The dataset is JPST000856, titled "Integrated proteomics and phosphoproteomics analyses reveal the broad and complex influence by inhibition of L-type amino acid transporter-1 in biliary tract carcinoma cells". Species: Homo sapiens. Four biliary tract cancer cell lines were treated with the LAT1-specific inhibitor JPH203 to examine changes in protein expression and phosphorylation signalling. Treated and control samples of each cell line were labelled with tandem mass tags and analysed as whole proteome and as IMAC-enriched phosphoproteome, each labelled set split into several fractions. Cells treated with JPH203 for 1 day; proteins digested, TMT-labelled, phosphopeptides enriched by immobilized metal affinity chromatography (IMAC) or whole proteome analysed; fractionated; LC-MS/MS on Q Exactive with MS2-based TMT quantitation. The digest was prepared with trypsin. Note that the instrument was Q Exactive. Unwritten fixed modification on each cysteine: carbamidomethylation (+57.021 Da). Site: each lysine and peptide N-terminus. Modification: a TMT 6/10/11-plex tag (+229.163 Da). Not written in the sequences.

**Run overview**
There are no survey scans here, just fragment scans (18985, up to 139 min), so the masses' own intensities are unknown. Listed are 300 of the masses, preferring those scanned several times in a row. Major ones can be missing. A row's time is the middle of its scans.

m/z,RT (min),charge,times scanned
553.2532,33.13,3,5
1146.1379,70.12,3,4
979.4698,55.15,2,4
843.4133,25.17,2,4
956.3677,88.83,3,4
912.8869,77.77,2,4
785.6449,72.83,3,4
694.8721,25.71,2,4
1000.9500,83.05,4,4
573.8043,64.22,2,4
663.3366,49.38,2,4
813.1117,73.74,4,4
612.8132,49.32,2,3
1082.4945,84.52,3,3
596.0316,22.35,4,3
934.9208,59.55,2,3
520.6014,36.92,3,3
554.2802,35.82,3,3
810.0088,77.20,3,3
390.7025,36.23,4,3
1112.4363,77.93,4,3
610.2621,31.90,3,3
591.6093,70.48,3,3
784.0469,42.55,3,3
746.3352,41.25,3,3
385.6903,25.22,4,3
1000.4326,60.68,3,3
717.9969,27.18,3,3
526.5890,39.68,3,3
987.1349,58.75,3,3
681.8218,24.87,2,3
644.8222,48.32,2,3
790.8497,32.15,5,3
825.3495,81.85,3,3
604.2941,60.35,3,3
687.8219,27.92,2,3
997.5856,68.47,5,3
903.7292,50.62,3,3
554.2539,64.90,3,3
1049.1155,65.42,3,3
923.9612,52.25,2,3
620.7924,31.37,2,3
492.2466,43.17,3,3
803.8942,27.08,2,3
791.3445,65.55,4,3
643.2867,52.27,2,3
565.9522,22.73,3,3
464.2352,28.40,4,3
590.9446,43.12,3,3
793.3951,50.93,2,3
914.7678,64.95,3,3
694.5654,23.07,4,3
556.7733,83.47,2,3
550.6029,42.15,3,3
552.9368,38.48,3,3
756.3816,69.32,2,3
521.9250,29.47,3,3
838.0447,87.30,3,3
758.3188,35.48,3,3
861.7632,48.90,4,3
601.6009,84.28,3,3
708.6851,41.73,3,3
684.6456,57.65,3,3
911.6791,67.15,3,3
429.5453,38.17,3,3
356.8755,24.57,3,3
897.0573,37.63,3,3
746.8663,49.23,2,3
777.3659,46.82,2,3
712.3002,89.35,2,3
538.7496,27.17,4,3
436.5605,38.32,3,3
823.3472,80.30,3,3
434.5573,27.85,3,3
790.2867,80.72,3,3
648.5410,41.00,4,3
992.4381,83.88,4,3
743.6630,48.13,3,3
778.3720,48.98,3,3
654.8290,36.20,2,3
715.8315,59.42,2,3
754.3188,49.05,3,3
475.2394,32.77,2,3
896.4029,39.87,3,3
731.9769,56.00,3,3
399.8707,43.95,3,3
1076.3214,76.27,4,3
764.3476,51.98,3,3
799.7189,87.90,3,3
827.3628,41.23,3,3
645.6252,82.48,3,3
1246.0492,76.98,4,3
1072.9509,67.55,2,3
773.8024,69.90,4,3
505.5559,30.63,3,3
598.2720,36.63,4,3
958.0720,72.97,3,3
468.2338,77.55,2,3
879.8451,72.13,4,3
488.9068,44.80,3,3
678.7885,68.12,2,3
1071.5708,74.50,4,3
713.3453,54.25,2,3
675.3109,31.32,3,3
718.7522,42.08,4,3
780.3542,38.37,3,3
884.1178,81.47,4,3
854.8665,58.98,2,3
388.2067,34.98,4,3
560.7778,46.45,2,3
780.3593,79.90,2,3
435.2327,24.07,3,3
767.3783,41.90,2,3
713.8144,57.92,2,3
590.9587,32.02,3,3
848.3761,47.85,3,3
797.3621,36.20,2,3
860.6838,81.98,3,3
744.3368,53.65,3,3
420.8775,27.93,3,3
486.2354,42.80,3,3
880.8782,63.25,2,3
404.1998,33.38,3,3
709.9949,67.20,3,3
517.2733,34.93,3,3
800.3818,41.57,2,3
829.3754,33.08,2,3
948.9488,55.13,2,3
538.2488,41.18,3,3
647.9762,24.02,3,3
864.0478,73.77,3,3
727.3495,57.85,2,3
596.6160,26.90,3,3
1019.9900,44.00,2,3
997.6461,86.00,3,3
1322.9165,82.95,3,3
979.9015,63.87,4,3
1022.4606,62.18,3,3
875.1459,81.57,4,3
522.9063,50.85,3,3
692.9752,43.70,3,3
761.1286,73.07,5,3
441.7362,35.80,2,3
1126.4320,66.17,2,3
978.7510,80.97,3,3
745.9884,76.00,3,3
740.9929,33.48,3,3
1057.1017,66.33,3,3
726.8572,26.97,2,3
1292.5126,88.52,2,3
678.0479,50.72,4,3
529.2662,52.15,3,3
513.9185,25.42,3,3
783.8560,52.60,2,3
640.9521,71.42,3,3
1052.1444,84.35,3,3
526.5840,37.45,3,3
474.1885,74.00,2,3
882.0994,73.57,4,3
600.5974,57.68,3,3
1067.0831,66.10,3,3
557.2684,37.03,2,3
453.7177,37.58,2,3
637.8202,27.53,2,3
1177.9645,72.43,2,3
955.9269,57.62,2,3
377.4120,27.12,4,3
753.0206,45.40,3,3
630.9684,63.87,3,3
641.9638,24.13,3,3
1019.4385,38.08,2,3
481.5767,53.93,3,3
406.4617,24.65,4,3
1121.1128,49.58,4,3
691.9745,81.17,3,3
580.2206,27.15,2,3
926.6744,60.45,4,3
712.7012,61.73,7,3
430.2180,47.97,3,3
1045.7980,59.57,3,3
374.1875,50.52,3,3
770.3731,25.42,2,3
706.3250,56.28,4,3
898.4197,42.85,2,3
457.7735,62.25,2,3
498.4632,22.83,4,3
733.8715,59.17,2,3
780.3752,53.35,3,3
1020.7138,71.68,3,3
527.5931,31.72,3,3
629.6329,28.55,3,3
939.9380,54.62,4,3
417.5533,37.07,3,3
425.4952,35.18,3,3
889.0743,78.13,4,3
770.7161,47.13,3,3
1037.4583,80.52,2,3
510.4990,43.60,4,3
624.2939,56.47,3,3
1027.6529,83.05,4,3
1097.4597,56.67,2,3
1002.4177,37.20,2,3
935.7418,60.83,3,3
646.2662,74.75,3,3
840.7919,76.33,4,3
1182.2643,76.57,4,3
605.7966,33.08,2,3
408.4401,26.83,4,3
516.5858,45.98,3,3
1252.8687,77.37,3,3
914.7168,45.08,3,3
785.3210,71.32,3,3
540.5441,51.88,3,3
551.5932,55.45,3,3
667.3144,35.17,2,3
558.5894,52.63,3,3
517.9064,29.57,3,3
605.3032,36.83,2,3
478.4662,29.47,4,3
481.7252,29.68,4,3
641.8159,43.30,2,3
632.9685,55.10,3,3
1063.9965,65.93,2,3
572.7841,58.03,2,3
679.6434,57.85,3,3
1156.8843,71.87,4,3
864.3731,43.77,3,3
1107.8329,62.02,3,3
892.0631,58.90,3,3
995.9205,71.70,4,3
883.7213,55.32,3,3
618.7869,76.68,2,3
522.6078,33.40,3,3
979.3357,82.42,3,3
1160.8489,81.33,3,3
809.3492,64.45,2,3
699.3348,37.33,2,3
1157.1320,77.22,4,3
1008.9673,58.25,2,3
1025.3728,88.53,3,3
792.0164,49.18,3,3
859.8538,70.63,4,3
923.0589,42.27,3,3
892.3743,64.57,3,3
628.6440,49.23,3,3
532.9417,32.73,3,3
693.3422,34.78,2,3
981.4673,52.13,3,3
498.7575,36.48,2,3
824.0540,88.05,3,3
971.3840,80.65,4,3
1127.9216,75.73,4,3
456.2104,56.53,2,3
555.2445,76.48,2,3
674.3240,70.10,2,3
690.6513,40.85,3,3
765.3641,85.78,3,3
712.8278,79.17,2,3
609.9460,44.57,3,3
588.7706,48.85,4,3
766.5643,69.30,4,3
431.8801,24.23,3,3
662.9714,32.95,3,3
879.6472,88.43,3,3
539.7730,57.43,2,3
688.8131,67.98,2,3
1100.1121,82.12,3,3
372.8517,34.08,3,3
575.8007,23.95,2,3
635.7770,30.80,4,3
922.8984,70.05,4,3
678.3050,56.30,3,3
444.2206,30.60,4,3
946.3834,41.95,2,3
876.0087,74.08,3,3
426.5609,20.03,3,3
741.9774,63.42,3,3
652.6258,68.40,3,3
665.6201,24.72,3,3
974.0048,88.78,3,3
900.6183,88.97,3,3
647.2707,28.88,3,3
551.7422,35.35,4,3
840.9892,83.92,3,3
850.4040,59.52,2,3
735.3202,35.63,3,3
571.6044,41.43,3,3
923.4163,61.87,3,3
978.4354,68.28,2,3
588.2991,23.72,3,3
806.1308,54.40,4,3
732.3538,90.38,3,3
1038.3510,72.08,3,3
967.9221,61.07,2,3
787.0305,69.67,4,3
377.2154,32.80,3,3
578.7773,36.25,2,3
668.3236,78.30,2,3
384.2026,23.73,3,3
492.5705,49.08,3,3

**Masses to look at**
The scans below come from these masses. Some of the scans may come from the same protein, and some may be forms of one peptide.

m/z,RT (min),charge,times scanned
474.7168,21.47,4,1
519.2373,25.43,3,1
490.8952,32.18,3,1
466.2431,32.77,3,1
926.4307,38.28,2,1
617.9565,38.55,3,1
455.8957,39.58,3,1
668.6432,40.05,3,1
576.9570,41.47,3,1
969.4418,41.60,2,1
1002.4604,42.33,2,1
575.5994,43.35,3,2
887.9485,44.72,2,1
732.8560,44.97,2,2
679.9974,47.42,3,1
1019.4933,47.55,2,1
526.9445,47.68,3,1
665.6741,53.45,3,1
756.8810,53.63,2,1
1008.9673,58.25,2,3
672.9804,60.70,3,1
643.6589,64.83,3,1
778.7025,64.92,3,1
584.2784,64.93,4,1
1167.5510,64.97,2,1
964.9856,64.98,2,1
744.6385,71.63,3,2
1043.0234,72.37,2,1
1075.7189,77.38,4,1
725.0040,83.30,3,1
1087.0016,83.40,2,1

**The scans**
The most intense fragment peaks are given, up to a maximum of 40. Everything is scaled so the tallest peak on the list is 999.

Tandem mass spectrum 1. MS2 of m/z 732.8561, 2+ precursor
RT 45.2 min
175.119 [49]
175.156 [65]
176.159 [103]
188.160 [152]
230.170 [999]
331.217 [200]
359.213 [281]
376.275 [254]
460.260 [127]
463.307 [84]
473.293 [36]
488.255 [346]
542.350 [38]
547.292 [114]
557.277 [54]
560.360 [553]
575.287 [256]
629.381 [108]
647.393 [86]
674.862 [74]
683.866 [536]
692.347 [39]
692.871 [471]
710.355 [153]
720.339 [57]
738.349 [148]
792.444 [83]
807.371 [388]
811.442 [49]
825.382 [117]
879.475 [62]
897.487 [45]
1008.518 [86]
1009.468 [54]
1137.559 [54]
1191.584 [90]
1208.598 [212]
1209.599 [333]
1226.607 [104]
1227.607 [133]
Shortlist: {"EESYS[+79.9663]PSK": "99%"}
Source protein: Remodeling and spacing factor 1 (RSF1, Q96T23)
Ions assigned: {"intact tag": 230.17, "a1": 331.22, "b1": 359.21, "y1": 376.28, "a2": 460.26, "y2": 463.31, "b2": 488.26, "y3-H2O": 542.35, "a3": 547.29, "b3-H2O": 557.28, "y3": 560.36, "b3": 575.29, "y4-H3PO4": 629.38, "p-H3PO4 2+": 683.87, "a4": 710.36, "b4-H2O": 720.34, "b4": 738.35, "y5-H3PO4": 792.44, "b5-H3PO4": 807.37, "y6-H3PO4": 879.48, "y7-H3PO4": 1008.52}

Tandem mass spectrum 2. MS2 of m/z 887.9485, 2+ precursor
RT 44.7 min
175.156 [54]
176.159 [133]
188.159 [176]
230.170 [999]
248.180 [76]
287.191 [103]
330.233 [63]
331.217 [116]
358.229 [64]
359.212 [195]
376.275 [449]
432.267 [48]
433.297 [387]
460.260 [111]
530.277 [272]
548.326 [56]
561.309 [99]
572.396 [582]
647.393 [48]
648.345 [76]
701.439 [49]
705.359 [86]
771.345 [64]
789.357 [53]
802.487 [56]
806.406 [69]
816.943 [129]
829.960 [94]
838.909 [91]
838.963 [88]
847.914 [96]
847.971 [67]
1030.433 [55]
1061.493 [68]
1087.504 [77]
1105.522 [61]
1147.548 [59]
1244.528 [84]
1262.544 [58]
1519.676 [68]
Shortlist: {"ETTSGTS[+79.9663]TEPVK": "90%", "ETTSGT[+79.9663]STEPVK": "5%"}
Same sequence; the site is what is uncertain.
Source protein: Cyclin-dependent kinase 12 (CDK12, Q9NYV4)
Ions assigned, taking the likeliest candidate: {"intact tag": 230.17, "a1": 331.22, "b1": 359.21, "y1": 376.28, "a2": 432.27, "b2": 460.26, "b3": 561.31, "y3": 572.40, "b4": 648.35, "y4": 701.44, "b5": 705.36, "y5": 802.49, "b6": 806.41, "p-H3PO4 2+": 838.96, "b9-H3PO4": 1105.52}

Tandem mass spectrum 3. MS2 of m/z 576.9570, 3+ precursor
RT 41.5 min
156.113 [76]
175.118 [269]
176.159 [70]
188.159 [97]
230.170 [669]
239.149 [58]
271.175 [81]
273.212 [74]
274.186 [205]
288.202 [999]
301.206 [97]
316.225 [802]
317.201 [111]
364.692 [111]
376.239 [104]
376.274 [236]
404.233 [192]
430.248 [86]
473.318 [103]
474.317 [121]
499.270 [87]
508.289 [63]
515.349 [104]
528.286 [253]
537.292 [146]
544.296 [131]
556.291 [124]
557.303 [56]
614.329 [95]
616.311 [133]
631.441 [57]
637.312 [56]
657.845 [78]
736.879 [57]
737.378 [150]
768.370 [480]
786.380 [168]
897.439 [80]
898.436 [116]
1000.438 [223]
Shortlist: {"SSPDS[+79.9663]AEDVRK": "99%"}
Source protein: Alpha-2-HS-glycoprotein (AHSG, P02765)
Ions assigned: {"intact tag": 230.17, "y3 2+": 316.23, "b1": 317.20, "a2": 376.24, "y1": 376.27, "b2": 404.23, "y7-H3PO4 2+": 508.29, "y2-NH3": 515.35, "p-H3PO4 3+": 544.30, "y9-H3PO4 2+": 614.33, "b4": 616.31, "y3": 631.44, "y10-H3PO4 2+": 657.85, "b8-H3PO4": 1000.44}

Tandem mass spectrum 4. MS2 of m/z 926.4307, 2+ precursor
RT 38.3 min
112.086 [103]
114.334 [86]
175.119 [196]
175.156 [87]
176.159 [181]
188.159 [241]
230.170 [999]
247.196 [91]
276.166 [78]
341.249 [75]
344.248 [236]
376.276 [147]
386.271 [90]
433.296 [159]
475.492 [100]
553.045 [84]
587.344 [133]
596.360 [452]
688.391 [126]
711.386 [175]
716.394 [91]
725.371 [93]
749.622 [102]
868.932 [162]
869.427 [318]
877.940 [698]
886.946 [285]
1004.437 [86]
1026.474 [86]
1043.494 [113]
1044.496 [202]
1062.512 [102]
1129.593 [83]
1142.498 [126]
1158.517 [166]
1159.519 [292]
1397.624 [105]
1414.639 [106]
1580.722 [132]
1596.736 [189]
Shortlist: {"RSNEET[+79.9663]DDYGK": "98%"}
Source protein: Cyclin-dependent kinase 12 (CDK12, Q9NYV4)
Ions assigned: {"Imm-R-NH3": 112.09, "intact tag": 230.17, "y1": 376.28, "b1": 386.27, "y2": 433.30, "b3": 587.34, "y3": 596.36, "a4": 688.39, "y4": 711.39, "b4": 716.39, "b7-H3PO4": 1043.49, "b8-H3PO4": 1158.52}

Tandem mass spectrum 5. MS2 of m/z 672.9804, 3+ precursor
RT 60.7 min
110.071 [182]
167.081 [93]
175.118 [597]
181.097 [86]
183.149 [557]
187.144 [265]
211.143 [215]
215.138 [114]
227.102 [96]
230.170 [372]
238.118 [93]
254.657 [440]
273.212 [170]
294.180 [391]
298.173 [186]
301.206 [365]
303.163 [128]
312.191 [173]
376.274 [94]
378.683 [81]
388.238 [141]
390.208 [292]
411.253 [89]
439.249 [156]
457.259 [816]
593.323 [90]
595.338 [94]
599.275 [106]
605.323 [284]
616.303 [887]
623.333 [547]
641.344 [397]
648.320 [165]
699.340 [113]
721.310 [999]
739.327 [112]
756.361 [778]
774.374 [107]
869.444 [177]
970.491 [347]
Shortlist: {"ASS[+79.9663]PSPLTIGT[+79.9663]PESQR": "95%"}
Source protein: mRNA-decapping enzyme 1A (DCP1A, Q9NPI6)
Ions assigned: {"y1": 175.12, "internal-PL-CO": 183.15, "internal-LT-CO": 187.14, "internal-PL": 211.14, "internal-LT": 215.14, "internal-PE": 227.10, "intact tag": 230.17, "a1": 273.21, "internal-PLT-H2O": 294.18, "internal-SPL": 298.17, "b1": 301.21, "internal-PLT": 312.19, "y7-H3PO4 2+": 378.68, "b2": 388.24, "y3": 390.21, "b3-H3PO4": 457.26, "y5-NH3": 599.28, "y5": 616.30, "b5-H3PO4": 641.34, "y6-H3PO4": 699.34, "b5-H2O": 721.31, "b5": 739.33, "y7-H3PO4": 756.36, "y8-H3PO4": 869.44, "y9-H3PO4": 970.49}

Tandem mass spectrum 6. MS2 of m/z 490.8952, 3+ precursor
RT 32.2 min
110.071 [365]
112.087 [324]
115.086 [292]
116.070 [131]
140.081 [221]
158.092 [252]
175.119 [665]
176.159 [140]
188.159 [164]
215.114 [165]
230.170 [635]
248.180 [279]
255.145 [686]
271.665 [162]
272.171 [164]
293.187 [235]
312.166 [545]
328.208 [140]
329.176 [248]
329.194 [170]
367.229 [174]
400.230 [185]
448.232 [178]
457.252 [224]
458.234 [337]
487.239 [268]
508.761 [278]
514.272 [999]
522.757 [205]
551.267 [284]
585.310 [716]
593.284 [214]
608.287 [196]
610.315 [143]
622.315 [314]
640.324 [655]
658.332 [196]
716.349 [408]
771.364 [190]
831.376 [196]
Shortlist: {"S[+79.9663]SRDMAGGAGPR": "60%", "SS[+79.9663]RDMAGGAGPR": "35%"}
Same sequence; the site is what is uncertain.
Source protein: Kinesin light chain 2 (KLC2, Q9H0B6)
Ions assigned, taking the likeliest candidate: {"Imm-R-NH3": 112.09, "y1-NH3": 158.09, "y1": 175.12, "intact tag": 230.17, "y2-NH3": 255.15, "b3-H3PO4 2+": 271.67, "y2": 272.17, "y3-NH3": 312.17, "b4-H3PO4 2+": 329.18, "y3": 329.19, "y4": 400.23, "y5": 457.25, "p-H3PO4 3+": 458.23, "b8-H3PO4 2+": 487.24, "y6": 514.27, "b9-H3PO4 2+": 522.76, "b10-H3PO4 2+": 551.27, "y7": 585.31, "y8": 716.35, "y9": 831.38}

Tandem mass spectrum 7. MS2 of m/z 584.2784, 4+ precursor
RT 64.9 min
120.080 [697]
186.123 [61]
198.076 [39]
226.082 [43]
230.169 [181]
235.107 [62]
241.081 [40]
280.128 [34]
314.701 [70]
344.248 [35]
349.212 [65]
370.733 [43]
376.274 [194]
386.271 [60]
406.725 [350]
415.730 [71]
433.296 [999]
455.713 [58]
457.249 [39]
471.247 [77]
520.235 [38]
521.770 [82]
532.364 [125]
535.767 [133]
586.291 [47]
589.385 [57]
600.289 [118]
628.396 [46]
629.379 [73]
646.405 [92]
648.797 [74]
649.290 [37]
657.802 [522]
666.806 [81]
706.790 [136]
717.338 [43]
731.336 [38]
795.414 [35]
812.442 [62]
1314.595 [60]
Shortlist: {"RIES[+79.9663]DEEEDFENVGK": "99%"}
Source protein: Remodeling and spacing factor 1 (RSF1, Q96T23)
Ions assigned: {"Imm-F": 120.08, "intact tag": 230.17, "b3 2+": 314.70, "b4-H3PO4 2+": 349.21, "y1": 376.27, "b1": 386.27, "b5-H3PO4 2+": 406.73, "y2": 433.30, "b5 2+": 455.71, "b6-H3PO4 2+": 471.25, "b6 2+": 520.24, "y3": 532.36, "b7-H3PO4 2+": 535.77, "b8-H3PO4 2+": 600.29, "b3": 628.40, "y4-NH3": 629.38, "y4": 646.41, "b9-H3PO4 2+": 657.80, "b9 2+": 706.79, "b10-H3PO4 2+": 731.34, "b5-H3PO4": 812.44, "b9-H3PO4": 1314.60}

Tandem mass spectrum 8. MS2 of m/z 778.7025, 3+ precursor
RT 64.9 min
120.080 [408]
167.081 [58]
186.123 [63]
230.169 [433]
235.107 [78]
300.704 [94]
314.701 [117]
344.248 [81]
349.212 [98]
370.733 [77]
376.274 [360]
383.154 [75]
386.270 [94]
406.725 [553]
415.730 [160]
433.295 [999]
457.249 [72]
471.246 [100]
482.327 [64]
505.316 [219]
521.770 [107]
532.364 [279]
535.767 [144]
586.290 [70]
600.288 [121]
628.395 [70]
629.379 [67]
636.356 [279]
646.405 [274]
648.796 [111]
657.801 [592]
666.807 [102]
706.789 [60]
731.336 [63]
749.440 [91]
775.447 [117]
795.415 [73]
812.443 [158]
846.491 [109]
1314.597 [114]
Same neutral mass as scan 7, at another charge and at about the same time. Recurring here: that scan's b1, b3, b3 2+, b9 2+, y1, y2, y3 and y4.
Shortlist: {"RIES[+79.9663]DEEEDFENVGK": "99%"}
Source protein: Remodeling and spacing factor 1 (RSF1, Q96T23)
Ions assigned: {"Imm-F": 120.08, "intact tag": 230.17, "b3 2+": 314.70, "b4-H3PO4 2+": 349.21, "y1": 376.27, "b1": 386.27, "b5-H3PO4 2+": 406.73, "y2": 433.30, "b6-H3PO4 2+": 471.25, "b2-NH3": 482.33, "y3": 532.36, "b7-H3PO4 2+": 535.77, "b8-H3PO4 2+": 600.29, "b3": 628.40, "y4-NH3": 629.38, "y4": 646.41, "b9-H3PO4 2+": 657.80, "b9 2+": 706.79, "b10-H3PO4 2+": 731.34, "y5": 775.45, "b5-H3PO4": 812.44, "b9-H3PO4": 1314.60}

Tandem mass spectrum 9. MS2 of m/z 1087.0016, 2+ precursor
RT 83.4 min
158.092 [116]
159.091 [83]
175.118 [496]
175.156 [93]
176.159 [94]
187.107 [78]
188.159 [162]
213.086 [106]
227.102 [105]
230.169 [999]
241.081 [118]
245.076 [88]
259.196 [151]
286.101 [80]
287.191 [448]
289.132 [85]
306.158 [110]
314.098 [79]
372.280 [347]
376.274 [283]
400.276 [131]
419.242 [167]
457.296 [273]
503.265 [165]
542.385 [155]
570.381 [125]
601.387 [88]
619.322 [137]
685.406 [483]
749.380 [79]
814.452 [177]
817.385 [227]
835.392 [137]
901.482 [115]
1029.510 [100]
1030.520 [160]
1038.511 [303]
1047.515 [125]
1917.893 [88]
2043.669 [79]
Shortlist: {"GIGLDESELDS[+79.9663]EAELMR": "98%"}
Source protein: Trimethylguanosine synthase (TGS1, Q96RS0)
Ions assigned: {"y1-NH3": 158.09, "y1": 175.12, "intact tag": 230.17, "internal-DE": 245.08, "a1": 259.20, "b1": 287.19, "y2-NH3": 289.13, "y2": 306.16, "a2": 372.28, "b2": 400.28, "y3": 419.24, "b3": 457.30, "a4": 542.39, "b4": 570.38, "y5": 619.32, "b5": 685.41, "b6": 814.45, "y7-H3PO4": 817.39, "b7": 901.48, "b8": 1030.52}

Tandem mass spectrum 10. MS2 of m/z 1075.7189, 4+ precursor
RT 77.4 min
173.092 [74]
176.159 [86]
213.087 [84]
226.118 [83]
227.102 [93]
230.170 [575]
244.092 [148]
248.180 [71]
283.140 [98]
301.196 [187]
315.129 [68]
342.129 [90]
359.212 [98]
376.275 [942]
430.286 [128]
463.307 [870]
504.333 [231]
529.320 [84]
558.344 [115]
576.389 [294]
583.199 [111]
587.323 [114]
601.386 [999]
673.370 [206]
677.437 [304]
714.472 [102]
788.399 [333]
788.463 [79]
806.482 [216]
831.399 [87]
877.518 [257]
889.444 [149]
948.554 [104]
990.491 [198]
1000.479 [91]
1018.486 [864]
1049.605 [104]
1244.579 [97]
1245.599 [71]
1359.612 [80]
Shortlist: {"SLQDDTEPENGS[+79.9663]DIS[+79.9663]SAENEQTEADQATAAETLSK": "20%", "SLQDDTEPENGS[+79.9663]DISS[+79.9663]AENEQTEADQATAAETLSK": "20%", "SLQDDTEPENGSDIS[+79.9663]S[+79.9663]AENEQTEADQATAAETLSK": "15%", "SLQDDTEPENGS[+79.9663]DISSAENEQT[+79.9663]EADQATAAETLSK": "10%"}
Same sequence; the site is what is uncertain.
Source protein: Brefeldin A-inhibited guanine nucleotide-exchange protein 1 (ARFGEF1, Q9Y6D6), if the peptide is right
Ions assigned, taking the likeliest candidate: {"internal-AT": 173.09, "internal-EP": 227.10, "intact tag": 230.17, "internal-QD": 244.09, "internal-AEN": 315.13, "y1": 376.28, "b2": 430.29, "y2": 463.31, "b3": 558.34, "y3": 576.39, "b4": 673.37, "y4": 677.44, "b5": 788.40, "y5-H2O": 788.46, "y5": 806.48, "y6": 877.52, "b6": 889.44, "y7": 948.55, "a7": 990.49, "b7-H2O": 1000.48, "b7": 1018.49, "y8": 1049.61, "b9": 1244.58, "y23 2+": 1359.61}

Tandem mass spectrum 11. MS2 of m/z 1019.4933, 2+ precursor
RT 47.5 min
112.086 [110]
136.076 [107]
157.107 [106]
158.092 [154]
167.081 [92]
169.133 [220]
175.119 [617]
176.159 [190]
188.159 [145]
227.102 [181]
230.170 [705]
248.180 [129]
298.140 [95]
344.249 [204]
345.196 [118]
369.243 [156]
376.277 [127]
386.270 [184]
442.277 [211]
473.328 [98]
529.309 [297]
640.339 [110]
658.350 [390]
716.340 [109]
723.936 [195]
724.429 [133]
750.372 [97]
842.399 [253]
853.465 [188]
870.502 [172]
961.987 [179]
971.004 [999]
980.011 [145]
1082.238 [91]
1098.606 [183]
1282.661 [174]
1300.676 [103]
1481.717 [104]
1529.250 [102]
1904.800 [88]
Shortlist: {"RVQQEIDS[+79.9663]DESPVAR": "99%"}
Source protein: Actin remodeling regulator NHS (NHS, Q6T4R5)
Ions assigned: {"Imm-R-NH3": 112.09, "y1-H2O": 157.11, "y1-NH3": 158.09, "y1": 175.12, "intact tag": 230.17, "b1": 386.27, "y4": 442.28, "y5": 529.31, "y6-H2O": 640.34, "y6": 658.35, "b4-NH3": 724.43, "y8-H3PO4": 842.40, "b5-NH3": 853.47, "b5": 870.50, "b7": 1098.61, "b9-H3PO4": 1282.66}

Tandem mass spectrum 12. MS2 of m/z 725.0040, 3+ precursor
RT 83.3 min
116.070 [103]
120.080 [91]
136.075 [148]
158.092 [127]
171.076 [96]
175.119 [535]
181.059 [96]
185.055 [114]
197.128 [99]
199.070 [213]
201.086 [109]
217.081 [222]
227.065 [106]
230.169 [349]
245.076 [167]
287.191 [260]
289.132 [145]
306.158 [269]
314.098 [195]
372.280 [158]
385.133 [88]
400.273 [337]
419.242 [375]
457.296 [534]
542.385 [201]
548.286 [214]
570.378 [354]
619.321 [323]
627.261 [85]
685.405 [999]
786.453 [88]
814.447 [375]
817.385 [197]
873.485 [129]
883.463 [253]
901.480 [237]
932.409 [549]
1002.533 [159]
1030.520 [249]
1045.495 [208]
The same neutral mass as scan 9, in a different charge state and at about the same time. Recurring here: scan 9's b5, b6, b7, b8, y1, y2, y3 and y5.
Shortlist: {"GIGLDESELDS[+79.9663]EAELMR": "99%"}
Source protein: Trimethylguanosine synthase (TGS1, Q96RS0)
Ions assigned: {"y1-NH3": 158.09, "y1": 175.12, "internal-ES-H2O": 199.07, "internal-EA": 201.09, "internal-ES": 217.08, "internal-DE-H2O": 227.07, "intact tag": 230.17, "internal-DE": 245.08, "b1": 287.19, "y2-NH3": 289.13, "y2": 306.16, "a2": 372.28, "b2": 400.27, "y3": 419.24, "b3": 457.30, "a4": 542.39, "y4": 548.29, "b4": 570.38, "y5": 619.32, "b5": 685.41, "a6": 786.45, "b6": 814.45, "y7-H3PO4": 817.39, "a7": 873.49, "b7-H2O": 883.46, "b7": 901.48, "y8-H3PO4": 932.41, "a8": 1002.53, "b8": 1030.52, "y9-H3PO4": 1045.50}

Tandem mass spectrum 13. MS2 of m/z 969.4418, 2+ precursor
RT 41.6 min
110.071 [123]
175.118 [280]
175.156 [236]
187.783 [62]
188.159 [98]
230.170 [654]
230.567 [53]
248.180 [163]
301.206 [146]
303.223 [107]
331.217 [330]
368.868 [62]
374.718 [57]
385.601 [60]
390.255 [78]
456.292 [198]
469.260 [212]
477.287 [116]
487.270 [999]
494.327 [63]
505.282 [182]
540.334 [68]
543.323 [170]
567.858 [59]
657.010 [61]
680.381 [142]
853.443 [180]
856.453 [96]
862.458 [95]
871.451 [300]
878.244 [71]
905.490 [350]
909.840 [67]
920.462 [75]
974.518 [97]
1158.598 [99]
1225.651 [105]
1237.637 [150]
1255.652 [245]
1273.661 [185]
Shortlist: {"TSS[+79.9663]PPSS[+79.9663]PQHSPALR": "80%", "TS[+79.9663]SPPSS[+79.9663]PQHSPALR": "10%"}
Same sequence; the site is what is uncertain.
Source protein: PR domain zinc finger protein 2 (PRDM2, Q13029)
Ions assigned, taking the likeliest candidate: {"Imm-H": 110.07, "y1": 175.12, "intact tag": 230.17, "a1": 303.22, "b1": 331.22, "a2": 390.26, "y4": 456.29, "b3-H3PO4": 487.27, "y5": 543.32, "y6": 680.38, "y8": 905.49, "y9-H3PO4": 974.52, "y11-H3PO4": 1158.60, "y12-H3PO4": 1255.65}

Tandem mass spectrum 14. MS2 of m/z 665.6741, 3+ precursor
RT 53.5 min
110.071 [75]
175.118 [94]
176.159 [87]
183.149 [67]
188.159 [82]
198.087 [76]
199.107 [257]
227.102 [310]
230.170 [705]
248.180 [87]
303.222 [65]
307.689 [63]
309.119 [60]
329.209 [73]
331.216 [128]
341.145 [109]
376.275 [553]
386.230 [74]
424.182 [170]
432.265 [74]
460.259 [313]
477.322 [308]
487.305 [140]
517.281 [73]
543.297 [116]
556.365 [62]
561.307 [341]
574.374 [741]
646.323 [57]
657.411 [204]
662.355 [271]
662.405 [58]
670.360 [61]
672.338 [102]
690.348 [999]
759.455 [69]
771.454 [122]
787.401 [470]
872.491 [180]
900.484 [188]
Shortlist: {"TETEPIPENT[+79.9663]PTK": "99%"}
Source protein: Actin remodeling regulator NHS (NHS, Q6T4R5)
Ions assigned: {"internal-PT": 199.11, "internal-EP": 227.10, "intact tag": 230.17, "a1": 303.22, "y4-H3PO4 2+": 329.21, "b1": 331.22, "internal-PEN": 341.15, "y1": 376.28, "y5-H3PO4 2+": 386.23, "a2": 432.27, "b2": 460.26, "y2": 477.32, "b3-H2O": 543.30, "y3-H2O": 556.37, "b3": 561.31, "y3": 574.37, "y4-H3PO4": 657.41, "a4": 662.36, "b4-H2O": 672.34, "b4": 690.35, "y5-H3PO4": 771.45, "b5": 787.40, "a6": 872.49, "b6": 900.48}

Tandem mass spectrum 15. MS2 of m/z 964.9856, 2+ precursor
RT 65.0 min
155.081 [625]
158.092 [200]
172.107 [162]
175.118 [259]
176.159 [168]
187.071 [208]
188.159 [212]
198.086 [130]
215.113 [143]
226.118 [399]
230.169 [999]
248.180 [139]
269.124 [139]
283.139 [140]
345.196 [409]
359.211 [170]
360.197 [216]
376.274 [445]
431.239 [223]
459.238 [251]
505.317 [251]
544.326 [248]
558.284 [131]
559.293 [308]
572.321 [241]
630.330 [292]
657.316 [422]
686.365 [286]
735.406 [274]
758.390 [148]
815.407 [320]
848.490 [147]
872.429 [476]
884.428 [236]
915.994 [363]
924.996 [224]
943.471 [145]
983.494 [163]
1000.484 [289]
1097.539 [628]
Shortlist: {"DNLNES[+79.9663]VITEEK": "99%"}
Source protein: Protein kintoun (DNAAF2, Q9NVR5)
Ions assigned: {"intact tag": 230.17, "b1": 345.20, "y1": 376.27, "a2": 431.24, "b2": 459.24, "y2": 505.32, "a3": 544.33, "b3": 572.32, "y9-H3PO4 2+": 630.33, "b4": 686.37, "y4": 735.41, "b5": 815.41, "y5": 848.49, "b6-H3PO4": 884.43, "p-H3PO4 2+": 915.99, "b7-H3PO4": 983.49}

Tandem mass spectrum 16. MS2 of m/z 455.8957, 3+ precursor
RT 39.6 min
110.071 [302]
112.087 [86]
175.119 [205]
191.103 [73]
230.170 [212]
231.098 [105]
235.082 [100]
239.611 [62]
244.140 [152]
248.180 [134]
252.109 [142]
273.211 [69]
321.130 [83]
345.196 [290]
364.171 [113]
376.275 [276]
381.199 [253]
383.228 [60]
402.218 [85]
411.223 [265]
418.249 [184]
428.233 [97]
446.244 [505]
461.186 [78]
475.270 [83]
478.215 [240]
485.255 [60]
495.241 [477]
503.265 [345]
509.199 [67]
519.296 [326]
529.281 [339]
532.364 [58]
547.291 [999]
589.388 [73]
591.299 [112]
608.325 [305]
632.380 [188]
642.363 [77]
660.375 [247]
Shortlist: {"DTTIINHS[+79.9663]R": "99%"}
Source protein: Angiomotin-like protein 1 (AMOTL1, Q8IY63)
Ions assigned: {"Imm-H": 110.07, "Imm-R-NH3": 112.09, "y1": 175.12, "y3-H3PO4 2+": 191.10, "intact tag": 230.17, "y2-H3PO4": 244.14, "internal-NH": 252.11, "b1": 345.20, "y3-H3PO4": 381.20, "a2": 418.25, "b2-H2O": 428.23, "b2": 446.24, "y4-H3PO4": 495.24, "a3": 519.30, "b3-H2O": 529.28, "b3": 547.29, "y5-H3PO4": 608.33, "a4": 632.38, "b4-H2O": 642.36, "b4": 660.38}

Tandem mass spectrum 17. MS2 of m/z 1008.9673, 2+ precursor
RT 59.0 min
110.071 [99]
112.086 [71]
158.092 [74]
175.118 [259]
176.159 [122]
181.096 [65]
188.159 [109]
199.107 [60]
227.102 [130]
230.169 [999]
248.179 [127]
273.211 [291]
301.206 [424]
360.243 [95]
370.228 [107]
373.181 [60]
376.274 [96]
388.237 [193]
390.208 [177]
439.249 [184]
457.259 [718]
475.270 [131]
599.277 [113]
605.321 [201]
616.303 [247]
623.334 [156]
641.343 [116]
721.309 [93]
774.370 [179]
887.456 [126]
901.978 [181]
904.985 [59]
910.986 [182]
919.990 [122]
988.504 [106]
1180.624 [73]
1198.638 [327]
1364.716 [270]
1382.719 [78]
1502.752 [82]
The same neutral mass as scan 5, in a different charge state, but 2 min earlier. A modification may sit on another residue here, which would move the fragments between the two sites. Shared peaks include that scan's b1, b2, y1, y3 and y5.
Shortlist: {"ASS[+79.9663]PS[+79.9663]PLTIGTPESQR": "98%"}
Source protein: mRNA-decapping enzyme 1A (DCP1A, Q9NPI6)
Ions assigned: {"Imm-R-NH3": 112.09, "y1-NH3": 158.09, "y1": 175.12, "internal-TP-H2O": 181.10, "internal-TP": 199.11, "internal-PE": 227.10, "intact tag": 230.17, "a1": 273.21, "b1": 301.21, "a2": 360.24, "b2-H2O": 370.23, "y3-NH3": 373.18, "b2": 388.24, "y3": 390.21, "b3-H3PO4": 457.26, "y5-NH3": 599.28, "y5": 616.30, "b5-H3PO4": 721.31, "y7": 774.37, "y8": 887.46, "y9": 988.50, "y11-H2O": 1180.62, "y11": 1198.64, "y13-H3PO4": 1364.72}

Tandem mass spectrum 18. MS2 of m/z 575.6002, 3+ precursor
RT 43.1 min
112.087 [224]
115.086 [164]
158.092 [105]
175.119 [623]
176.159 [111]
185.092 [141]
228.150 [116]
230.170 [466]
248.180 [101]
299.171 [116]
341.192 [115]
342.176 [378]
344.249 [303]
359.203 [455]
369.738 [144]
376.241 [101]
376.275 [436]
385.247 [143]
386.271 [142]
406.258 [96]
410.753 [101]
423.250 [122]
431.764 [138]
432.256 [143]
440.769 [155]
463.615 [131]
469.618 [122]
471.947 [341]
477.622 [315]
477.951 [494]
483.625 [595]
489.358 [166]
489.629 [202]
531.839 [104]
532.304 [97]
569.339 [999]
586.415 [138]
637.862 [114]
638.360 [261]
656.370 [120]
Shortlist: {"RS[+79.9663]LS[+79.9663]RS[+79.9663]PLPSR": "98%"}
Source protein: Cyclin-dependent kinase 12 (CDK12, Q9NYV4)
Ions assigned: {"Imm-R-NH3": 112.09, "y1-NH3": 158.09, "y1": 175.12, "b2-H3PO4 2+": 228.15, "intact tag": 230.17, "y3-H2O": 341.19, "y3-NH3": 342.18, "y3": 359.20, "b1": 386.27, "y5": 569.34, "a3": 638.36}

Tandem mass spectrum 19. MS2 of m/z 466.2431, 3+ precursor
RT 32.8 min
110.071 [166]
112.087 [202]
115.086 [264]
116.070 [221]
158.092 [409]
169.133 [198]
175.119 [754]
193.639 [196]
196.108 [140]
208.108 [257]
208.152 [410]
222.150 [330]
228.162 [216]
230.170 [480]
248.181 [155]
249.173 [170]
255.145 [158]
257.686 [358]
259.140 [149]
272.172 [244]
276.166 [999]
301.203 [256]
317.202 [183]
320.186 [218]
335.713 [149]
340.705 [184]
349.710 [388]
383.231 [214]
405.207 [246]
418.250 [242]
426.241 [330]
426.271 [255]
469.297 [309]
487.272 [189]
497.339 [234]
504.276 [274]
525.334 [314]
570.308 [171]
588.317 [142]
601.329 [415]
Shortlist: {"RGVSS[+79.9663]PVETR": "90%", "RGVS[+79.9663]SPVETR": "10%"}
Same sequence; the site is what is uncertain.
Source protein: Protein bicaudal D homolog 1 (BICD1, Q96G01)
Ions assigned, taking the likeliest candidate: {"Imm-R-NH3": 112.09, "y1-NH3": 158.09, "y1": 175.12, "b1 2+": 193.64, "b2 2+": 222.15, "intact tag": 230.17, "y2-NH3": 259.14, "y2": 276.17, "b5-H3PO4 2+": 349.71, "y3": 405.21, "y4": 504.28, "b3-NH3": 525.33, "y5": 601.33}

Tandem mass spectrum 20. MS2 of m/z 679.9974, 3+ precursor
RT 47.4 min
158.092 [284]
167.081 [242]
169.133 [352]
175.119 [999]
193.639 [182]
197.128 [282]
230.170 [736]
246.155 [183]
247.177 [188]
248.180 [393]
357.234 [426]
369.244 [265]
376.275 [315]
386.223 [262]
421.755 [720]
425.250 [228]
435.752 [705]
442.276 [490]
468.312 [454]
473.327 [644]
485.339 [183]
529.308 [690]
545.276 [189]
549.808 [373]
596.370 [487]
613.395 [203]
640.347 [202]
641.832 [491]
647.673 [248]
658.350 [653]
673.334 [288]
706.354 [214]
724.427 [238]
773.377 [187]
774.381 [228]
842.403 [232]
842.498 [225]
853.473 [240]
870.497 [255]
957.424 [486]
Same neutral mass as scan 11, at another charge and at about the same time. The peaks in common include that scan's b5, y1, y4, y5 and y6.
Shortlist: {"RVQQEIDS[+79.9663]DESPVAR": "99%"}
Source protein: Actin remodeling regulator NHS (NHS, Q6T4R5)
Ions assigned: {"y1-NH3": 158.09, "internal-PV-CO": 169.13, "y1": 175.12, "b1 2+": 193.64, "internal-PV": 197.13, "intact tag": 230.17, "y2": 246.16, "y4-NH3": 425.25, "b5 2+": 435.75, "y4": 442.28, "b2-NH3": 468.31, "b2": 485.34, "y5": 529.31, "b7 2+": 549.81, "b3-NH3": 596.37, "b3": 613.40, "b9-H3PO4 2+": 641.83, "y6": 658.35, "b10-H3PO4 2+": 706.35, "b4-NH3": 724.43, "y7": 773.38, "y8-H3PO4": 842.40, "a5": 842.50, "b5-NH3": 853.47, "b5": 870.50, "y9-H3PO4": 957.42}

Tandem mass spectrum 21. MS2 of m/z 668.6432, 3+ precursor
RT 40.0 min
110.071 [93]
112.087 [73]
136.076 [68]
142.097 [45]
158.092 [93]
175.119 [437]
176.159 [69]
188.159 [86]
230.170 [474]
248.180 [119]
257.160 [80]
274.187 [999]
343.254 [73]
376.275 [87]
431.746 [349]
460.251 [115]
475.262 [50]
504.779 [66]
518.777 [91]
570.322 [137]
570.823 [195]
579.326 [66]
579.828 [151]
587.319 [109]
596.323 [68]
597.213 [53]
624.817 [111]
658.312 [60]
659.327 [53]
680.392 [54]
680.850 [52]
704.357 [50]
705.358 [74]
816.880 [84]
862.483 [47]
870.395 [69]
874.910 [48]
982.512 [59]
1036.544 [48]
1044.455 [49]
Shortlist: {"KCDSSPDS[+79.9663]AEDVR": "99%"}
Source protein: Alpha-2-HS-glycoprotein (AHSG, P02765)
Ions assigned: {"Imm-R-NH3": 112.09, "y1-NH3": 158.09, "y1": 175.12, "intact tag": 230.17, "y2-NH3": 257.16, "y2": 274.19, "b3 2+": 431.75, "b4 2+": 475.26, "b5 2+": 518.78, "b7 2+": 624.82, "y6-H3PO4": 658.31, "b8-H3PO4 2+": 659.33, "b11-H3PO4 2+": 816.88, "b3": 862.48, "y8-H3PO4": 870.40, "b5": 1036.54, "y10-H3PO4": 1044.46}

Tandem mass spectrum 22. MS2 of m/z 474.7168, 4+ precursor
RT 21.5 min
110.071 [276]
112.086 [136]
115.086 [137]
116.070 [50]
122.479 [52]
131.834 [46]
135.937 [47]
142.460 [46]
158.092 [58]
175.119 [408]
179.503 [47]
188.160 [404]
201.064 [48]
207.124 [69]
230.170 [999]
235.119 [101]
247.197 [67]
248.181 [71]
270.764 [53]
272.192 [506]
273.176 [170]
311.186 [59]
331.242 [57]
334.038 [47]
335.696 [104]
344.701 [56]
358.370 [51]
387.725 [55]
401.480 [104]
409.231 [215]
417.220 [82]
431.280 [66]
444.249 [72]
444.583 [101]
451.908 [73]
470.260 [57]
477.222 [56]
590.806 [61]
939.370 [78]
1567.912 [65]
Shortlist: no reliable match

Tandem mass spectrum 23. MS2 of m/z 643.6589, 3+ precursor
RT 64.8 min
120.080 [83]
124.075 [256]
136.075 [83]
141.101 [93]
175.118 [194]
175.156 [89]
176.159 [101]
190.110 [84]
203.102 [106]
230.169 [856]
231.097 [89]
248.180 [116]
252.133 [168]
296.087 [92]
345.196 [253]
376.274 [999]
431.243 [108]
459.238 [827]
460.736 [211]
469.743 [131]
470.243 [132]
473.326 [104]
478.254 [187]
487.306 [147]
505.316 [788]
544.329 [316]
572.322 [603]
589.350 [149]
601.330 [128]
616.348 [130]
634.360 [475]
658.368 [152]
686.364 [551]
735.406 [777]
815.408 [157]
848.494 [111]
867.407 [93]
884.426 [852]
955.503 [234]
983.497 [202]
The same neutral mass as scan 15, at another charge and at about the same time. Recurring here: scan 15's b2, b3, b4, b5, y1, y2, y4 and y5.
Shortlist: {"DNLNES[+79.9663]VITEEK": "99%"}
Source protein: Protein kintoun (DNAAF2, Q9NVR5)
Ions assigned: {"internal-TE-CO": 203.10, "intact tag": 230.17, "internal-TE": 231.10, "b1": 345.20, "y1": 376.27, "a2": 431.24, "b2": 459.24, "y2-H2O": 487.31, "y2": 505.32, "a3": 544.33, "b3": 572.32, "y3-H2O": 616.35, "y3": 634.36, "a4": 658.37, "b4": 686.36, "y4": 735.41, "b5": 815.41, "y5": 848.49, "b6-H3PO4": 884.43, "b7-H3PO4": 983.50}

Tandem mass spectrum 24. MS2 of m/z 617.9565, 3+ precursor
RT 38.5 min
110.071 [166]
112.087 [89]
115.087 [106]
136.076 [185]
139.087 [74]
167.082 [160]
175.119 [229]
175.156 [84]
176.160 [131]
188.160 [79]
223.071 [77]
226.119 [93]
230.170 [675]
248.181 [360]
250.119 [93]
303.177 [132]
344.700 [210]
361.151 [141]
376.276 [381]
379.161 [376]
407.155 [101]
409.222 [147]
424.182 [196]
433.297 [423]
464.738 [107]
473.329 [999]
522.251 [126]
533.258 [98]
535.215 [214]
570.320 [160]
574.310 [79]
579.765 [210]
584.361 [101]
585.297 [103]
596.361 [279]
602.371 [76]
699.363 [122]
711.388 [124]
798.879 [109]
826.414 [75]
Same neutral mass as scan 4, in a different charge state and at about the same time. The peaks in common include scan 4's y1, y2, y3 and y4.
Shortlist: {"RSNEET[+79.9663]DDYGK": "99%"}
Source protein: Cyclin-dependent kinase 12 (CDK12, Q9NYV4)
Ions assigned: {"Imm-R-NH3": 112.09, "Imm-Y": 136.08, "intact tag": 230.17, "y1": 376.28, "y2": 433.30, "b6-H3PO4 2+": 464.74, "b7-H3PO4 2+": 522.25, "b3-NH3": 570.32, "b8-H3PO4 2+": 579.77, "p-H3PO4 3+": 585.30, "y3": 596.36, "b4-NH3": 699.36, "y4": 711.39, "y5": 826.41}

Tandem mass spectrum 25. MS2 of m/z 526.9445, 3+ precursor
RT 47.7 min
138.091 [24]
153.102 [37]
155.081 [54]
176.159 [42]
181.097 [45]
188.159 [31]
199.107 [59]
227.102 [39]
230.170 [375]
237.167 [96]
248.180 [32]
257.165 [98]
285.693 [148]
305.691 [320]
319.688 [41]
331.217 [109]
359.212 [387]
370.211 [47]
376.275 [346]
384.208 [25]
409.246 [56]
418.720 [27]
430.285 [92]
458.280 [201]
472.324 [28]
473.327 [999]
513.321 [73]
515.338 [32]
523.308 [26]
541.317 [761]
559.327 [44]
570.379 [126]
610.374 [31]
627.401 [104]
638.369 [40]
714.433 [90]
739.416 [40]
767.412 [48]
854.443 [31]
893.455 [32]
Shortlist: {"EVT[+79.9663]PESGPPK": "99%"}
Source protein: 28S rRNA (cytosine(4447)-C(5))-methyltransferase (NOP2, P46087)
Ions assigned: {"internal-GP": 155.08, "internal-PE-CO": 199.11, "internal-PE": 227.10, "intact tag": 230.17, "y2 2+": 237.17, "y3 2+": 285.69, "y4-NH3 2+": 305.69, "a1": 331.22, "b1": 359.21, "y1": 376.28, "a2": 430.29, "b2": 458.28, "y2": 473.33, "b3-H3PO4": 541.32, "y3": 570.38, "y4-NH3": 610.37, "y4": 627.40, "b4-H3PO4": 638.37, "y5": 714.43, "b5-H3PO4": 767.41, "b6-H3PO4": 854.44}

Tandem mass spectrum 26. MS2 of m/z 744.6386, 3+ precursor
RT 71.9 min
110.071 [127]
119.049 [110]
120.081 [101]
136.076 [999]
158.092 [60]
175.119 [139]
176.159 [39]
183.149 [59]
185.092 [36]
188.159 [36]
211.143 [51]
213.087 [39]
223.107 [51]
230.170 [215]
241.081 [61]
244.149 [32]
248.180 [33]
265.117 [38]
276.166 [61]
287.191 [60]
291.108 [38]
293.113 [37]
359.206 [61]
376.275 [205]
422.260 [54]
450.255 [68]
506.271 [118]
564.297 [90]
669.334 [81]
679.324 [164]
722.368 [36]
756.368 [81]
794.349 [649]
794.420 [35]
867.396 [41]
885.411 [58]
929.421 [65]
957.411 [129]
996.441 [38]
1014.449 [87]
Shortlist: {"GYNDDYYEESYFT[+79.9663]TR": "90%", "GYNDDYYEESYFTT[+79.9663]R": "5%"}
Same sequence; the site is what is uncertain.
Source protein: Emerin (EMD, P50402)
Ions assigned, taking the likeliest candidate: {"Imm-F": 120.08, "Imm-Y": 136.08, "y1-NH3": 158.09, "y1": 175.12, "intact tag": 230.17, "internal-YE-CO": 265.12, "y2": 276.17, "b1": 287.19, "internal-YE": 293.11, "y3-H3PO4": 359.21, "a2": 422.26, "b2": 450.26, "y4-H3PO4": 506.27, "b3": 564.30, "y5-H3PO4": 669.33, "b4": 679.32, "y6-H3PO4": 756.37, "b5": 794.35, "y7-H3PO4": 885.41, "a6": 929.42, "b6": 957.41, "y8-H3PO4": 1014.45}

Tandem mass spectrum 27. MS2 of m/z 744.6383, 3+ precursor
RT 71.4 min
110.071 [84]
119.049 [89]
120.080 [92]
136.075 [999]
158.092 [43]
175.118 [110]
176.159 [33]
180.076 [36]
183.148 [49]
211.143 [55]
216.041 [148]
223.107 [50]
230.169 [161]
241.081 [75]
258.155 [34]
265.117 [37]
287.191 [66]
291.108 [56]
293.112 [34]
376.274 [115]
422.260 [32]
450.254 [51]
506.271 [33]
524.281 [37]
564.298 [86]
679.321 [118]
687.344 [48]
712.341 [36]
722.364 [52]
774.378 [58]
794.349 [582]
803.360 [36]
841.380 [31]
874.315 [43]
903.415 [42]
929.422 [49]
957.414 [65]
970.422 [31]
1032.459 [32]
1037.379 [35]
Same precursor as scan 26. A modification may sit on another residue here, which would move the fragments between the two sites. The peaks in common include that scan's b1, b2, b3, b4, b5, b6 and y1.
Shortlist: {"GYNDDYY[+79.9663]EESYFTTR": "70%", "GYNDDY[+79.9663]YEESYFTTR": "25%"}
Same sequence; the site is what is uncertain.
Source protein: Emerin (EMD, P50402)
Ions assigned, taking the likeliest candidate: {"Imm-F": 120.08, "Imm-Y": 136.08, "y1-NH3": 158.09, "y1": 175.12, "Imm-Y(ph)": 216.04, "intact tag": 230.17, "y2-H2O": 258.16, "b1": 287.19, "a2": 422.26, "b2": 450.25, "y4-H2O": 506.27, "y4": 524.28, "b3": 564.30, "b4": 679.32, "y5": 687.34, "y6": 774.38, "b5": 794.35, "y7": 903.42, "a6": 929.42, "b6": 957.41, "y8": 1032.46}

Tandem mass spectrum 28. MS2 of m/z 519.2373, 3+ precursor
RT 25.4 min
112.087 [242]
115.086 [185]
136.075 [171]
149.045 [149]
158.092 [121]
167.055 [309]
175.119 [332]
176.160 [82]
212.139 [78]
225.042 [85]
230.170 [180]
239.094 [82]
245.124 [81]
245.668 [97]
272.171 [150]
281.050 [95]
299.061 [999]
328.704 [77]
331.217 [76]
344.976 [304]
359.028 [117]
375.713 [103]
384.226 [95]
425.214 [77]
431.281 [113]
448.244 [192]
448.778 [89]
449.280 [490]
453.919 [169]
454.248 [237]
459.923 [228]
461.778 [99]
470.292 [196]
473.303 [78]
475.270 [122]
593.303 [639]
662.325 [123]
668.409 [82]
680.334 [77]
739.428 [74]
Shortlist: {"SRS[+79.9663]RS[+79.9663]PAYSR": "75%", "S[+79.9663]RSRS[+79.9663]PAYSR": "15%", "S[+79.9663]RS[+79.9663]RSPAYSR": "5%"}
Same sequence; the site is what is uncertain.
Source protein: Cyclin-dependent kinase 12 (CDK12, Q9NYV4)
Ions assigned, taking the likeliest candidate: {"Imm-R-NH3": 112.09, "Imm-Y": 136.08, "y1-NH3": 158.09, "y1": 175.12, "intact tag": 230.17, "y2-NH3": 245.12, "y3": 425.21, "b2": 473.30, "y5": 593.30, "y6-H3PO4": 662.33}

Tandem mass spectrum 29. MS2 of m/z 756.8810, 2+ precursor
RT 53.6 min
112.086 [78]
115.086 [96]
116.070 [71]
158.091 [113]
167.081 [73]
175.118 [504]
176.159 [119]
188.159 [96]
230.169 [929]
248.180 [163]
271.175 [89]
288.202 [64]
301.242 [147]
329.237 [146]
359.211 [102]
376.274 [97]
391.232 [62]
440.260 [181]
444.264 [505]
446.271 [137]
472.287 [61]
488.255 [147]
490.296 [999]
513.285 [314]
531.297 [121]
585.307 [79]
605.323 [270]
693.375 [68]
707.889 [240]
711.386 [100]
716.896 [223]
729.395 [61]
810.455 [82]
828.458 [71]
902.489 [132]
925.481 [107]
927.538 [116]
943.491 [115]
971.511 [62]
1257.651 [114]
Shortlist: {"VDSPTVN[+0.9840]T[+79.9663]TLR": "90%"}
Source protein: Kinesin light chain 2 (KLC2, Q9H0B6)
Ions assigned: {"Imm-R-NH3": 112.09, "y1-NH3": 158.09, "y1": 175.12, "intact tag": 230.17, "y2-NH3": 271.18, "y2": 288.20, "a1": 301.24, "b1": 329.24, "b2": 444.26, "y4-H3PO4": 472.29, "b3-H2O": 513.29, "b3": 531.30, "p-H3PO4 2+": 707.89, "b5-H2O": 711.39, "b5": 729.40, "b6-H2O": 810.46, "b6": 828.46, "b7-H2O": 925.48, "b7": 943.49, "y9-H3PO4": 971.51}

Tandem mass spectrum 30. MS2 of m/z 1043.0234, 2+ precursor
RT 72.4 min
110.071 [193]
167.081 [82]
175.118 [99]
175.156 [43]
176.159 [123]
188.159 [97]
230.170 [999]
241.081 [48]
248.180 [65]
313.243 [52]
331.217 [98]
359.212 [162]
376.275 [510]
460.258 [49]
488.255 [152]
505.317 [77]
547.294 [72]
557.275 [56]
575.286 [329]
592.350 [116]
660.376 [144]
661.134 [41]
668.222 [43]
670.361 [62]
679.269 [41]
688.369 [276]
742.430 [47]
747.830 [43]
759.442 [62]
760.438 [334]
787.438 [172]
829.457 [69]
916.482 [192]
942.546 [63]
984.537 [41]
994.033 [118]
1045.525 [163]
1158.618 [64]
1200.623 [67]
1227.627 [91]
Shortlist: {"EESLVEELS[+79.9663]PASEK": "99%"}
Source protein: Bcl-2-like protein 13 (BCL2L13, Q9BXK5)
Ions assigned: {"intact tag": 230.17, "a1": 331.22, "b1": 359.21, "y1": 376.28, "a2": 460.26, "b2": 488.26, "y2": 505.32, "a3": 547.29, "b3-H2O": 557.28, "b3": 575.29, "y3": 592.35, "a4": 660.38, "b4-H2O": 670.36, "b4": 688.37, "y5-H2O": 742.43, "a5": 759.44, "y5": 760.44, "b5": 787.44, "y6-H3PO4": 829.46, "b6": 916.48, "y7-H3PO4": 942.55, "p-H3PO4 2+": 994.03, "b7": 1045.53, "b8": 1158.62, "y9-H3PO4": 1200.62, "b9-H3PO4": 1227.63}

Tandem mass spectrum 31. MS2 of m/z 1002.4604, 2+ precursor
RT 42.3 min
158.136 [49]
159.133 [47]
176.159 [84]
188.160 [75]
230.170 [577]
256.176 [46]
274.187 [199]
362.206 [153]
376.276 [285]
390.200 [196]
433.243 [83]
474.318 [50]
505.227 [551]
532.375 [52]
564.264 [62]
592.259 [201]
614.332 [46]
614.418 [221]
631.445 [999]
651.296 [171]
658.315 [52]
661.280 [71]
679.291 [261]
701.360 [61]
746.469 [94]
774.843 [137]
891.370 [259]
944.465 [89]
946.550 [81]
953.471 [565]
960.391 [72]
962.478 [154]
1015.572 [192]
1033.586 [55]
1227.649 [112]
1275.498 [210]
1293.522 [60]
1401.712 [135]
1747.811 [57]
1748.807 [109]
Against scan 3, the neutral mass is about 275.06 Da heavier. Recurring here: scan 3's y1 and y3. Shifted by that mass: scan 3's b1 to 592.26 (b3 here), b2 to 679.29 (b4 here), b4 to 891.37 (b6 here).
Shortlist: {"CDSSPDS[+79.9663]AEDVRK": "99%"}
Source protein: Alpha-2-HS-glycoprotein (AHSG, P02765)
Ions assigned: {"intact tag": 230.17, "internal-VR": 256.18, "a1": 362.21, "y1": 376.28, "b1": 390.20, "b2": 505.23, "y2": 532.38, "a3": 564.26, "b3": 592.26, "y9-H3PO4 2+": 614.33, "y3-NH3": 614.42, "y3": 631.45, "a4": 651.30, "b4-H2O": 661.28, "b4": 679.29, "y11-H3PO4 2+": 701.36, "y4": 746.47, "b6": 891.37, "y6": 946.55, "p-H3PO4 2+": 953.47, "b7-H3PO4": 960.39, "y7-H3PO4": 1015.57, "y9-H3PO4": 1227.65, "b10-H3PO4": 1275.50, "y11-H3PO4": 1401.71}

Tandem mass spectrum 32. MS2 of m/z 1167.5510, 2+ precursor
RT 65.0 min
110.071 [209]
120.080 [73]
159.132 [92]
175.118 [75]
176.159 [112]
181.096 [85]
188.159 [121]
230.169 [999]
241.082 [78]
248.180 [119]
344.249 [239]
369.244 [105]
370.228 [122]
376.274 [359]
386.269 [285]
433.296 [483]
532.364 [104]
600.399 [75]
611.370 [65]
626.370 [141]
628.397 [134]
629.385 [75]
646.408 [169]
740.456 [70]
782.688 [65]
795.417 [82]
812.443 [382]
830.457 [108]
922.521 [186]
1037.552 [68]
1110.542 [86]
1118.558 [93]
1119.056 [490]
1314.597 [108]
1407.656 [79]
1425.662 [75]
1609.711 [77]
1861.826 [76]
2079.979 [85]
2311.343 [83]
The same neutral mass as scan 8, in a different charge state and at about the same time. Shared peaks include that scan's b1, b3, y1, y2, y3 and y4.
Shortlist: {"RIES[+79.9663]DEEEDFENVGK": "99%"}
Source protein: Remodeling and spacing factor 1 (RSF1, Q96T23)
Ions assigned: {"Imm-F": 120.08, "intact tag": 230.17, "y1": 376.27, "b1": 386.27, "y2": 433.30, "y3": 532.36, "a3": 600.40, "b3-NH3": 611.37, "b3": 628.40, "y4-NH3": 629.39, "y4": 646.41, "b5-H3PO4": 812.44, "y6": 922.52, "y7": 1037.55, "p-H3PO4 2+": 1118.56, "b9-H3PO4": 1314.60, "y10-NH3": 1407.66}

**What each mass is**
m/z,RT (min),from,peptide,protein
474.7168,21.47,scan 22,no label,-
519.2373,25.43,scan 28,SRS[+79.9663]RS[+79.9663]PAYSR (site uncertain),CDK12
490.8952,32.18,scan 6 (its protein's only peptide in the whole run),S[+79.9663]SRDMAGGAGPR (site uncertain),KLC2 (rests on one peptide)
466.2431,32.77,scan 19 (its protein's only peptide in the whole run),RGVSS[+79.9663]PVETR (site uncertain),BICD1 (rests on one peptide)
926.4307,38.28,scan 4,RSNEET[+79.9663]DDYGK,CDK12
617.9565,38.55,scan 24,RSNEET[+79.9663]DDYGK,CDK12
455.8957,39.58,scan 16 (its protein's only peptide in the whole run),DTTIINHS[+79.9663]R,AMOTL1 (rests on one peptide)
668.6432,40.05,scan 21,KCDSSPDS[+79.9663]AEDVR,AHSG
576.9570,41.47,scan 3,SSPDS[+79.9663]AEDVRK,AHSG
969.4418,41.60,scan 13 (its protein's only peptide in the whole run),TSS[+79.9663]PPSS[+79.9663]PQHSPALR (site uncertain),PRDM2 (rests on one peptide)
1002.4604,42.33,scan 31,CDSSPDS[+79.9663]AEDVRK,AHSG
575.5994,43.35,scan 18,RS[+79.9663]LS[+79.9663]RS[+79.9663]PLPSR,CDK12
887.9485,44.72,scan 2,ETTSGTS[+79.9663]TEPVK (site uncertain),CDK12
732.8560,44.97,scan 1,EESYS[+79.9663]PSK,RSF1
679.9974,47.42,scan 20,RVQQEIDS[+79.9663]DESPVAR,NHS
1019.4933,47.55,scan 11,RVQQEIDS[+79.9663]DESPVAR,NHS
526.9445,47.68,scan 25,EVT[+79.9663]PESGPPK,NOP2
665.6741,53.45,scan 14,TETEPIPENT[+79.9663]PTK,NHS
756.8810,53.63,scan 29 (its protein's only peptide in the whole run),VDSPTVN[+0.9840]T[+79.9663]TLR,KLC2 (rests on one peptide)
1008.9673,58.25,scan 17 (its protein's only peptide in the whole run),ASS[+79.9663]PS[+79.9663]PLTIGTPESQR,DCP1A (rests on one peptide)
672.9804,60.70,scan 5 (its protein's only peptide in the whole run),ASS[+79.9663]PSPLTIGT[+79.9663]PESQR,DCP1A (rests on one peptide)
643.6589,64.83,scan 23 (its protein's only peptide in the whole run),DNLNES[+79.9663]VITEEK,DNAAF2 (rests on one peptide)
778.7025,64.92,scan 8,RIES[+79.9663]DEEEDFENVGK,RSF1
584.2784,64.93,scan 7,RIES[+79.9663]DEEEDFENVGK,RSF1
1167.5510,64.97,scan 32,RIES[+79.9663]DEEEDFENVGK,RSF1
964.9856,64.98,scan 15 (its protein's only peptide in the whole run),DNLNES[+79.9663]VITEEK,DNAAF2 (rests on one peptide)
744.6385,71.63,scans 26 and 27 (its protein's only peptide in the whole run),GYNDDYYEESYFT[+79.9663]TR (site uncertain),EMD (rests on one peptide)
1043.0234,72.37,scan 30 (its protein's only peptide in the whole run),EESLVEELS[+79.9663]PASEK,BCL2L13 (rests on one peptide)
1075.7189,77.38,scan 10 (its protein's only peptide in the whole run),SLQDDTEPENGS[+79.9663]DIS[+79.9663]SAENEQTEADQATAAETLSK (only a guess),"ARFGEF1, if the peptide is right (rests on one peptide)"
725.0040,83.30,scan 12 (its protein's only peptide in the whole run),GIGLDESELDS[+79.9663]EAELMR,TGS1 (rests on one peptide)
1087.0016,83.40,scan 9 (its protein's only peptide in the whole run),GIGLDESELDS[+79.9663]EAELMR,TGS1 (rests on one peptide)

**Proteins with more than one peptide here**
- Scans 1, 7, 8 and 32: 2 peptides of Remodeling and spacing factor 1 (RSF1, Q96T23). These scans cover residues 469-476 and 1342-1356 of its 1441 residues.
- Scans 2, 4, 18, 24 and 28: 4 peptides of Cyclin-dependent kinase 12 (CDK12, Q9NYV4). These scans cover residues 153-163, 340-350, 355-364 and 1069-1080 of its 1490 residues.
- Scans 3, 21 and 31: 3 peptides of Alpha-2-HS-glycoprotein (AHSG, P02765). These scans cover residues 131-144 of its 367 residues.
- Scans 6 and 29: 2 peptides of Kinesin light chain 2 (KLC2, Q9H0B6). These scans cover residues 443-453 and 507-518 of its 622 residues.
- Scans 11, 14 and 20: 2 peptides of Actin remodeling regulator NHS (NHS, Q6T4R5). These scans cover residues 408-422 and 1253-1265 of its 1651 residues.